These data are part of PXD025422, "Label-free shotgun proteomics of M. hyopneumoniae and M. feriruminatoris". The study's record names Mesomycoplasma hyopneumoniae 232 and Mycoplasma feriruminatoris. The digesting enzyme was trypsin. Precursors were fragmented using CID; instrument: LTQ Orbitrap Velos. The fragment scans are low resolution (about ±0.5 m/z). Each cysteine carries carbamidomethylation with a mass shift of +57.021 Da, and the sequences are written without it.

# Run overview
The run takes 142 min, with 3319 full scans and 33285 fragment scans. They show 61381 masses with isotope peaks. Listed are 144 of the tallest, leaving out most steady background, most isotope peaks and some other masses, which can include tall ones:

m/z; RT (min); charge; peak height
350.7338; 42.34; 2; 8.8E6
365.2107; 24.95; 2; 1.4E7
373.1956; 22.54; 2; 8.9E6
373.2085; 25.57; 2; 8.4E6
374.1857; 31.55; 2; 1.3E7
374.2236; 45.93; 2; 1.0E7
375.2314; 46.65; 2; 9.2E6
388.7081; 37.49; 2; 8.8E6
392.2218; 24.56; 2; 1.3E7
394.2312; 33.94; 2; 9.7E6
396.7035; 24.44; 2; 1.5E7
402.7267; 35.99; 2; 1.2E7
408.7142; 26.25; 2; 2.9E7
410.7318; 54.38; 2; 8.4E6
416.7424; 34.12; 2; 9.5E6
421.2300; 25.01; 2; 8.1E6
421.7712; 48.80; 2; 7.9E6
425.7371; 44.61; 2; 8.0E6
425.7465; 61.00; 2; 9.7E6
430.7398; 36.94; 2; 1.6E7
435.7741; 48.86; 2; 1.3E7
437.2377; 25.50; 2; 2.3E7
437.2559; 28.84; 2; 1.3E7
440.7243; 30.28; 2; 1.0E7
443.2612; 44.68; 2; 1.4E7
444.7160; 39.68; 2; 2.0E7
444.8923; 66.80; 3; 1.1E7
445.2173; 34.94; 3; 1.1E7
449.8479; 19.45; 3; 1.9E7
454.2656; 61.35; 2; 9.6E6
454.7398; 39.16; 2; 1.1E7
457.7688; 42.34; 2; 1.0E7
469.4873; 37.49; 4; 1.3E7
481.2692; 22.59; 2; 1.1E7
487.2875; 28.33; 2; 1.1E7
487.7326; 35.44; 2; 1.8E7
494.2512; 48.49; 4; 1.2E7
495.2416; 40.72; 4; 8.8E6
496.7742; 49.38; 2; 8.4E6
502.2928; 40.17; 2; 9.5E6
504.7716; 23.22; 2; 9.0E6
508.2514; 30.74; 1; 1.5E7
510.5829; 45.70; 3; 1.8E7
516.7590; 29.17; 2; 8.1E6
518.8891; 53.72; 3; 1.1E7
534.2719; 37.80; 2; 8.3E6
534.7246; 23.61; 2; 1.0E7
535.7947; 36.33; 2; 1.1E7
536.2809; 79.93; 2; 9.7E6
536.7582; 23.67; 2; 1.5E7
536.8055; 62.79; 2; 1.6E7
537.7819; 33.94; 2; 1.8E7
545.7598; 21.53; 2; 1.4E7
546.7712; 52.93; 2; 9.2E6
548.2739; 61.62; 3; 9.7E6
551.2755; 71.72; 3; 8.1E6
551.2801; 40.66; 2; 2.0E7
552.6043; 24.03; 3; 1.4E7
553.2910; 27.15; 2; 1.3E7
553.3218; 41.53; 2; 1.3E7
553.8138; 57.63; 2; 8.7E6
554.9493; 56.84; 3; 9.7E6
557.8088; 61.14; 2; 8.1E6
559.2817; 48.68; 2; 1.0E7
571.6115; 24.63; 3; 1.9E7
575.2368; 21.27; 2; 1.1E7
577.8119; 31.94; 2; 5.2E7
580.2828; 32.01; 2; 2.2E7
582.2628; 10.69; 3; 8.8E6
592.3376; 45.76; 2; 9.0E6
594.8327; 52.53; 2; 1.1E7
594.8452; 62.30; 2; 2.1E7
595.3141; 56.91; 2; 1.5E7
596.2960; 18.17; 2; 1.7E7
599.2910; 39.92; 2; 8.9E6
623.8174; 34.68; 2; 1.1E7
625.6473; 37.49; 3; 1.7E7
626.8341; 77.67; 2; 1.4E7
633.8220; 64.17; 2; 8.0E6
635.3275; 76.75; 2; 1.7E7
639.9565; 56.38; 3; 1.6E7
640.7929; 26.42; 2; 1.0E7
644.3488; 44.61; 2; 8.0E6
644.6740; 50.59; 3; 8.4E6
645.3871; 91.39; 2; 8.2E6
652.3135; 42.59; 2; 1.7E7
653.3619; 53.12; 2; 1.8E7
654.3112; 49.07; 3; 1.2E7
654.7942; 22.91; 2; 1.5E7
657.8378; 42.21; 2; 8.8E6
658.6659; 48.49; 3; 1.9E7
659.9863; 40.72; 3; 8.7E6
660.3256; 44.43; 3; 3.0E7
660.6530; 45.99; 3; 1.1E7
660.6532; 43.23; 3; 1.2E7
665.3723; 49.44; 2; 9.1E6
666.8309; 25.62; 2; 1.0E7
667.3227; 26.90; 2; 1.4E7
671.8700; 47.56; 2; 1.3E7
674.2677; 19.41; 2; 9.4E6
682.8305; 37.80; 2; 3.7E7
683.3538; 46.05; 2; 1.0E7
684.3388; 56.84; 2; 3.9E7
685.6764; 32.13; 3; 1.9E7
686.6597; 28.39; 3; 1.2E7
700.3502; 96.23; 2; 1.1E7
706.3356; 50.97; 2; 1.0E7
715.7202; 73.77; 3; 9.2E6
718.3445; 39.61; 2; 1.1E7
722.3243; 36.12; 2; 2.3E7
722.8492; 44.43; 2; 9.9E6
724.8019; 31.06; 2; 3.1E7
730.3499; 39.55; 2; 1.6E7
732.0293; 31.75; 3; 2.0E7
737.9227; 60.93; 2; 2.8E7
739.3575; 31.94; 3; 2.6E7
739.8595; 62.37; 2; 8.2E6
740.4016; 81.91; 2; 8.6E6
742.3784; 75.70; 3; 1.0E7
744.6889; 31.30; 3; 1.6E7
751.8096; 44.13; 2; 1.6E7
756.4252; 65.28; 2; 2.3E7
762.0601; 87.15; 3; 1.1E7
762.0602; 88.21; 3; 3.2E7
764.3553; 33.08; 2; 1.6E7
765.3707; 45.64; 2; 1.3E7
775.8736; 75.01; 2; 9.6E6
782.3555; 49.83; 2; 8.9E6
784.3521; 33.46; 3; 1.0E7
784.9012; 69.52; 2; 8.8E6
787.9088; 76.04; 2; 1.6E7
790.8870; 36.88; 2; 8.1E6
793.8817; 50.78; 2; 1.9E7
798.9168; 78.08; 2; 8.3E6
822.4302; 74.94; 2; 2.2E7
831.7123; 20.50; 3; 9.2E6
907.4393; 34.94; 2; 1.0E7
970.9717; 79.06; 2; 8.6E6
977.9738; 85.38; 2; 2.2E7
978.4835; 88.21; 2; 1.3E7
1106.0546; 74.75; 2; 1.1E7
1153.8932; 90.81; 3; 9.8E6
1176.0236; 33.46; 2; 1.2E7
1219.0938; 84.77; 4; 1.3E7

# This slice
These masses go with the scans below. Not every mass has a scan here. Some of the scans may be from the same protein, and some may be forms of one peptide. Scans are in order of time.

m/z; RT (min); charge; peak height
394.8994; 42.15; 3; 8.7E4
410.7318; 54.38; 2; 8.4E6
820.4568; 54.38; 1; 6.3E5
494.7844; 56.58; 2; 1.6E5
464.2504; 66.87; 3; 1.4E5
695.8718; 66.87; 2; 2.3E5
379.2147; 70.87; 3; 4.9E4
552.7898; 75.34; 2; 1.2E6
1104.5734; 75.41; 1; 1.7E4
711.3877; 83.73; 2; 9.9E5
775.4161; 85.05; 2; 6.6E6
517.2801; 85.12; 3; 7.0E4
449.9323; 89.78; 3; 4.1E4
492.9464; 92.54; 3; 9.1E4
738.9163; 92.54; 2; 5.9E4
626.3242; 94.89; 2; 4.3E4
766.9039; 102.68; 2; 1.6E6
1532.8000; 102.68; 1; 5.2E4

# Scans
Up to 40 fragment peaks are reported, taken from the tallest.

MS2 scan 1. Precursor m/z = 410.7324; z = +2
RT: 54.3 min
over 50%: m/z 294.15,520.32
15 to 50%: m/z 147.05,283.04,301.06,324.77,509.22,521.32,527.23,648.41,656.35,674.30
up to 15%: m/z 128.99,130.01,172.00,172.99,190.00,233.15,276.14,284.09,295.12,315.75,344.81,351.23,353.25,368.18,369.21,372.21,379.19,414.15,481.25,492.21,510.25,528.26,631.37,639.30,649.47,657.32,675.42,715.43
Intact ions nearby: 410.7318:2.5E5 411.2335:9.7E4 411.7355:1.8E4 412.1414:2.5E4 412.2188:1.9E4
First choice: DGQILFK (secure, 99%)
Source protein: Thioredoxin domain-containing protein (mhp009, Q602E1, Mesomycoplasma hyopneumoniae)
Fragment assignments: 147.05 (y1), 294.15 (y2), 520.32 (y4), 648.41 (y5), 324.77 (y5^2), 353.25 (y6^2), 172.99 (b2), 301.06 (b3), 414.15 (b4), 527.23 (b5), 674.30 (b6), 128.99 (y1-H2O), 130.01 (y1-NH3), 276.14 (y2-H2O), 631.37 (y5-NH3), 283.04 (b3-H2O), 509.22 (b5-H2O), 656.35 (b6-H2O), 521.32 (y4 isotope), 528.26 (b5 isotope), 649.47 (y5 isotope), 675.42 (b6 isotope)

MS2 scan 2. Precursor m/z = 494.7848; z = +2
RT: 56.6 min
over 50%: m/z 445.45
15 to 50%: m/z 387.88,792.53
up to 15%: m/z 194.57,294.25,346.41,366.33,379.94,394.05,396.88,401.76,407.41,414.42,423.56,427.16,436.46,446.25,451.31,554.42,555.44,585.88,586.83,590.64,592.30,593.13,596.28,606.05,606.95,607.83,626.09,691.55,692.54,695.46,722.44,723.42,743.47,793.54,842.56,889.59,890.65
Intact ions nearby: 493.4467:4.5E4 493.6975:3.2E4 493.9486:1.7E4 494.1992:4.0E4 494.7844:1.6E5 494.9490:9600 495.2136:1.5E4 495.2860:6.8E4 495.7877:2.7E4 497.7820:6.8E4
First choice: VPTHFIFK (secure, 99%)
Source protein: Thioredoxin domain-containing protein (mhp009, Q602E1, Mesomycoplasma hyopneumoniae)
Fragment assignments: 294.25 (y2), 407.41 (y3), 691.55 (y5), 346.41 (y5^2), 792.53 (y6), 396.88 (y6^2), 889.59 (y7), 445.45 (y7^2), 695.46 (b6), 842.56 (b7), 387.88 (y6-H2O^2), 692.54 (y5 isotope), 793.54 (y6 isotope), 890.65 (y7 isotope)

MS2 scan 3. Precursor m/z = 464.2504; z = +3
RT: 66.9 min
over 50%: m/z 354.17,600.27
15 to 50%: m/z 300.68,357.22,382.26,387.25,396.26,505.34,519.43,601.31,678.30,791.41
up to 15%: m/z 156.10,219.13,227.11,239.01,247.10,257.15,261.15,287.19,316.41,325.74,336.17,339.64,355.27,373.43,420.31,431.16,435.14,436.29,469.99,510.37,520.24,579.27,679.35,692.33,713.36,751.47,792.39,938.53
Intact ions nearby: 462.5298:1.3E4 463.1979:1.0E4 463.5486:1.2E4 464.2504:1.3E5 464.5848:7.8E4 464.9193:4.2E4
First choice: GTKYEVLFVPTH (secure, 99%)
Source protein: Thioredoxin domain-containing protein (mhp009, Q602E1, Mesomycoplasma hyopneumoniae)
Fragment assignments: 156.10 (y1), 257.15 (y2), 354.17 (y3), 227.11 (y4^2), 600.27 (y5), 300.68 (y5^2), 713.36 (y6), 357.22 (y6^2), 287.19 (b3), 579.27 (b5), 678.30 (b6), 339.64 (b6^2), 791.41 (b7), 396.26 (b7^2), 938.53 (b8), 469.99 (b8^2), 519.43 (b9^2), 239.01 (y2-H2O), 336.17 (y3-H2O), 435.14 (y4-H2O), 387.25 (b7-H2O^2), 510.37 (b9-H2O^2), 355.27 (y3 isotope), 436.29 (y4-H2O isotope), 601.31 (y5 isotope), 679.35 (b6 isotope), 792.39 (b7 isotope)

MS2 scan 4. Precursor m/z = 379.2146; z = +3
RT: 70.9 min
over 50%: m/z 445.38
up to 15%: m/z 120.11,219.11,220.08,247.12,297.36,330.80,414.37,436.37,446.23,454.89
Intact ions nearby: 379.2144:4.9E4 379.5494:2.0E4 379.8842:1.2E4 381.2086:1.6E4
First choice: not identified

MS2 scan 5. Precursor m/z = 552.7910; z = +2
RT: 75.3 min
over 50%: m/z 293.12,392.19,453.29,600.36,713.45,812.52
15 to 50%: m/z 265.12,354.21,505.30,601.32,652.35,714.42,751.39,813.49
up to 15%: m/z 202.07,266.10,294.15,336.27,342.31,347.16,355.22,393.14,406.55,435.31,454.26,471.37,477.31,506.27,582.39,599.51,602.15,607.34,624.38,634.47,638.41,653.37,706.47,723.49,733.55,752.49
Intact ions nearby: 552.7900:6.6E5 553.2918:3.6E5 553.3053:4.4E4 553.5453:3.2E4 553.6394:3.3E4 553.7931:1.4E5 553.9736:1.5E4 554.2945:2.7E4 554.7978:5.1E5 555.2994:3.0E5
Relative to scan 3, the neutral mass is about 286.16 Da lighter. The peaks in common include that scan's y3, y5 and y6. Shifted by that mass: that scan's b5 to 293.12 (b2 here), b6 to 392.19 (b3 here), b7 to 505.30 (b4 here), b8 to 652.35 (b5 here).
First choice: YEVLFVPTH (secure, 99%)
Source protein: Thioredoxin domain-containing protein (mhp009, Q602E1, Mesomycoplasma hyopneumoniae)
Fragment assignments: 354.21 (y3), 453.29 (y4), 600.36 (y5), 713.45 (y6), 812.52 (y7), 471.37 (y8^2), 293.12 (b2), 392.19 (b3), 505.30 (b4), 652.35 (b5), 751.39 (b6), 336.27 (y3-H2O), 435.31 (y4-H2O), 582.39 (y5-H2O), 634.47 (b5-H2O), 733.55 (b6-H2O), 265.12 (a2), 477.31 (a4), 624.38 (a5), 723.49 (a6), 355.22 (y3 isotope), 393.14 (b3 isotope), 454.26 (y4 isotope), 506.27 (b4 isotope), 601.32 (y5 isotope), 653.37 (b5 isotope), 714.42 (y6 isotope), 752.49 (b6 isotope), 813.49 (y7 isotope)

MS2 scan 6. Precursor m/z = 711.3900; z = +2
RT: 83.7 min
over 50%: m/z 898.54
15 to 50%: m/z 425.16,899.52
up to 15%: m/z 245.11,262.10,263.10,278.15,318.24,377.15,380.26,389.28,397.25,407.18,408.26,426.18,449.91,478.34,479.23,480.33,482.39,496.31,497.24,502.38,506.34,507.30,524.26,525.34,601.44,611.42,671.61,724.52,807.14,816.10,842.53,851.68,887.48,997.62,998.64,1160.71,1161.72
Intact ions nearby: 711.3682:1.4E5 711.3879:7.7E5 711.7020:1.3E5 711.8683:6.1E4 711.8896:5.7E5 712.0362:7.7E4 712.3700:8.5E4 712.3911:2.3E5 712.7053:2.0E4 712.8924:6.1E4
First choice: FNYVPAEVLIEK (secure, 99%)
Source protein: Thioredoxin domain-containing protein (mhp009, Q602E1, Mesomycoplasma hyopneumoniae)
Fragment assignments: 389.28 (y3), 502.38 (y4), 601.44 (y5), 898.54 (y8), 449.91 (y8^2), 997.62 (y9), 1160.71 (y10), 262.10 (b2), 425.16 (b3), 524.26 (b4), 245.11 (b2-NH3), 407.18 (b3-H2O), 507.30 (b4-NH3), 496.31 (a4), 426.18 (b3 isotope), 525.34 (b4 isotope), 899.52 (y8 isotope), 998.64 (y9 isotope), 1161.72 (y10 isotope)

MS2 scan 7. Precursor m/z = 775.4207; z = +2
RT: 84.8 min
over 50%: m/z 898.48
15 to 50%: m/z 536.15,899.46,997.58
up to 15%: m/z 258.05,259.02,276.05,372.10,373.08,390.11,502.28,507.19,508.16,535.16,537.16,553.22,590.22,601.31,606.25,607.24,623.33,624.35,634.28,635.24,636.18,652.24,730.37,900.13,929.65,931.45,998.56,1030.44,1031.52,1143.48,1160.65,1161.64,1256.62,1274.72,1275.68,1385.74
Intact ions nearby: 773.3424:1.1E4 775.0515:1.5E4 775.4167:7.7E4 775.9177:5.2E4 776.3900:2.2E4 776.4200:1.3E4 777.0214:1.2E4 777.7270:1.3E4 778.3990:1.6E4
Relative to scan 6, this peptide measures about 128.06 Da heavier. Shared peaks include scan 6's y4, y5, y8, y9 and y10. Shifted by that mass: scan 6's b3 to 553.22 (b4 here), b4 to 652.24 (b5 here).
First choice: QFNYVPAEVLIEK (secure, 99%)
Source protein: Thioredoxin domain-containing protein (mhp009, Q602E1, Mesomycoplasma hyopneumoniae)
Fragment assignments: 502.28 (y4), 601.31 (y5), 898.48 (y8), 997.58 (y9), 1160.65 (y10), 553.22 (b4), 652.24 (b5), 372.10 (b3-H2O), 373.08 (b3-NH3), 535.16 (b4-H2O), 536.15 (b4-NH3), 634.28 (b5-H2O), 931.45 (b8-H2O), 1385.74 (b12-H2O), 1274.72 (y11 or b11), 537.16 (b4-NH3 isotope), 899.46 (y8 isotope), 998.56 (y9 isotope)

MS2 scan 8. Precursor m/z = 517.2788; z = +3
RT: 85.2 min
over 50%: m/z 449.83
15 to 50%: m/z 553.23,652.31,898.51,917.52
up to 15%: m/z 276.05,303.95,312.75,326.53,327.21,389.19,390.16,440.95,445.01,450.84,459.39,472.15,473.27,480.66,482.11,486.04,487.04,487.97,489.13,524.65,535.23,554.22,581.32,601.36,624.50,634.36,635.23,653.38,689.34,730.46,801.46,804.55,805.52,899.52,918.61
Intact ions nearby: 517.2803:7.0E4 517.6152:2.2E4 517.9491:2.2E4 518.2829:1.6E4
Same neutral mass as scan 7, in a different charge state and at about the same time. The peaks in common include scan 7's b4, b5, y5 and y8.
First choice: QFNYVPAEVLIEK (secure, 99%)
Source protein: Thioredoxin domain-containing protein (mhp009, Q602E1, Mesomycoplasma hyopneumoniae)
Fragment assignments: 389.19 (y3), 601.36 (y5), 730.46 (y6), 801.46 (y7), 898.51 (y8), 449.83 (y8^2), 553.23 (b4), 652.31 (b5), 326.53 (b5^2), 535.23 (b4-H2O), 634.36 (b5-H2O), 635.23 (b5-NH3), 554.22 (b4 isotope), 653.38 (b5 isotope), 899.52 (y8 isotope)

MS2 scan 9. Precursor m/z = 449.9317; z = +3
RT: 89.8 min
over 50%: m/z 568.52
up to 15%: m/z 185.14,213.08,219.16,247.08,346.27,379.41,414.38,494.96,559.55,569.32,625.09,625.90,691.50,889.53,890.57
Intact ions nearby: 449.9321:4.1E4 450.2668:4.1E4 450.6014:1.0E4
Relative to scan 2, this peptide measures about 359.22 Da heavier. The peaks in common include that scan's y5 and y7. Shifted by that mass, divided by the ion's charge: that scan's y7^2 to 625.09 (y10^2 here).
First choice: VLFVPTHFIFK (secure, 99%)
Source protein: Thioredoxin domain-containing protein (mhp009, Q602E1, Mesomycoplasma hyopneumoniae)
Fragment assignments: 691.50 (y5), 889.53 (y7), 494.96 (y8^2), 568.52 (y9^2), 625.09 (y10^2), 213.08 (b2), 185.14 (a2), 890.57 (y7 isotope)

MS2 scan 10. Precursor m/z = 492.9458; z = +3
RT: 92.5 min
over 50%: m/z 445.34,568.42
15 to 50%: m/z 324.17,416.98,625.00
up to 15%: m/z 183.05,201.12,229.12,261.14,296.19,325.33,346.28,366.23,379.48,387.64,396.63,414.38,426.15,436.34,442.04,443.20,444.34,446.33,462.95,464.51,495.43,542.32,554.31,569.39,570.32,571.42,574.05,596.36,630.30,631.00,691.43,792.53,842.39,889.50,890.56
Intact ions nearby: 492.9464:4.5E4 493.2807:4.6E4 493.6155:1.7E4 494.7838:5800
Relative to scan 9, the neutral mass is about 129.04 Da heavier. Shared peaks include scan 9's y5, y7, y9^2 and y10^2.
First choice: EVLFVPTHFIFK (secure, 99%)
Source protein: Thioredoxin domain-containing protein (mhp009, Q602E1, Mesomycoplasma hyopneumoniae)
Fragment assignments: 691.43 (y5), 792.53 (y6), 889.50 (y7), 445.34 (y7^2), 568.42 (y9^2), 625.00 (y10^2), 416.98 (y10^3), 436.34 (y7-H2O^2), 324.17 (b3-H2O), 570.32 (b5-H2O), 571.42 (b5-H2O isotope), 890.56 (y7 isotope)

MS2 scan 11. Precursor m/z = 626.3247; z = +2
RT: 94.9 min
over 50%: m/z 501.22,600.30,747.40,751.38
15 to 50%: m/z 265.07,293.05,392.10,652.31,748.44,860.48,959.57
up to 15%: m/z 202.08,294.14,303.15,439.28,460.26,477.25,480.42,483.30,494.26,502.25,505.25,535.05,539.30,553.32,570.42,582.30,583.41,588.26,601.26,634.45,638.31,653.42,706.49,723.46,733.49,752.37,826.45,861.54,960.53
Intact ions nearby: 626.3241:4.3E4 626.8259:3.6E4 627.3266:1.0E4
Relative to scan 5, this peptide measures about 147.07 Da heavier. Shared peaks include that scan's b2, b3, b4, b5 and b6. Shifted by that mass: scan 5's y3 to 501.22 (y4 here), y4 to 600.30 (y5 here), y5 to 747.40 (y6 here), y6 to 860.48 (y7 here), y7 to 959.57 (y8 here).
First choice: YEVLFVPTHF (secure, 99%)
Source protein: Thioredoxin domain-containing protein (mhp009, Q602E1, Mesomycoplasma hyopneumoniae)
Fragment assignments: 303.15 (y2), 501.22 (y4), 600.30 (y5), 747.40 (y6), 860.48 (y7), 959.57 (y8), 480.42 (y8^2), 293.05 (b2), 392.10 (b3), 505.25 (b4), 652.31 (b5), 751.38 (b6), 483.30 (y4-H2O), 582.30 (y5-H2O), 634.45 (b5-H2O), 733.49 (b6-H2O), 265.07 (a2), 477.25 (a4), 723.46 (a6), 502.25 (y4 isotope), 583.41 (y5-H2O isotope), 601.26 (y5 isotope), 653.42 (b5 isotope), 748.44 (y6 isotope), 752.37 (b6 isotope), 861.54 (y7 isotope), 960.53 (y8 isotope)

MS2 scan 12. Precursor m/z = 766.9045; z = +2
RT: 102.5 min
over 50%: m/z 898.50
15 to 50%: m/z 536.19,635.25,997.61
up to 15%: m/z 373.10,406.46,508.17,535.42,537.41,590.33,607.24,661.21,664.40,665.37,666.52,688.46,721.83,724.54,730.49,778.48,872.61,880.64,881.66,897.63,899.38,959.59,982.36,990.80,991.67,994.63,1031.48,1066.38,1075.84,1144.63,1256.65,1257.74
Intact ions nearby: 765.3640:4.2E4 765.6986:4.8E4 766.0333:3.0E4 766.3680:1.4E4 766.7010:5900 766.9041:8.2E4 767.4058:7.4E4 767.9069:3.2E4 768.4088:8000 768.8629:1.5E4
Compared with scan 8, the neutral mass is about 17.02 Da lighter. Shared peaks include scan 8's y8. Moved by the same mass: that scan's b4 to 536.19, b5 to 635.25.
First choice: (pyro)-QFNYVPAEVLIEK (secure, 99%)
Source protein: Thioredoxin domain-containing protein (mhp009, Q602E1, Mesomycoplasma hyopneumoniae)
Fragment assignments: 898.50 (y8), 997.61 (y9), 373.10 (b3), 536.19 (b4), 635.25 (b5), 1031.48 (b9), 508.17 (a4), 607.24 (a5), 899.38 (y8 isotope)

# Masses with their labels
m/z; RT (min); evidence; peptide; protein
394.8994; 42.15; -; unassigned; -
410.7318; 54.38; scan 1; DGQILFK; mhp009
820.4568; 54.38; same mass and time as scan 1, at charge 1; DGQILFK; mhp009
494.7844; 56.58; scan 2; VPTHFIFK; mhp009
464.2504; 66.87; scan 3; GTKYEVLFVPTH; mhp009
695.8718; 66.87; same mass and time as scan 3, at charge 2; GTKYEVLFVPTH; mhp009
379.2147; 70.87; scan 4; unassigned; -
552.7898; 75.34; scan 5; YEVLFVPTH; mhp009
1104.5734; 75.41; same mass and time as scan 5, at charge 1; YEVLFVPTH; mhp009
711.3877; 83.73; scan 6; FNYVPAEVLIEK; mhp009
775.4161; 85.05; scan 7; QFNYVPAEVLIEK; mhp009
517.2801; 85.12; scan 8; QFNYVPAEVLIEK; mhp009
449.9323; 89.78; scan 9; VLFVPTHFIFK; mhp009
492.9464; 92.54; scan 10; EVLFVPTHFIFK; mhp009
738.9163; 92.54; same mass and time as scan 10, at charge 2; EVLFVPTHFIFK; mhp009
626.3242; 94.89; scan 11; YEVLFVPTHF; mhp009
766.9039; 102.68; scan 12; (pyro)-QFNYVPAEVLIEK; mhp009
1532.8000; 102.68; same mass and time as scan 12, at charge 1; (pyro)-QFNYVPAEVLIEK; mhp009

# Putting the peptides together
- Scans 1, 2, 3, 5, 6, 7, 8, 9, 10, 11 and 12: 9 peptides of Thioredoxin domain-containing protein (mhp009, Q602E1, Mesomycoplasma hyopneumoniae). These scans cover residues 631-666 of its 673 residues.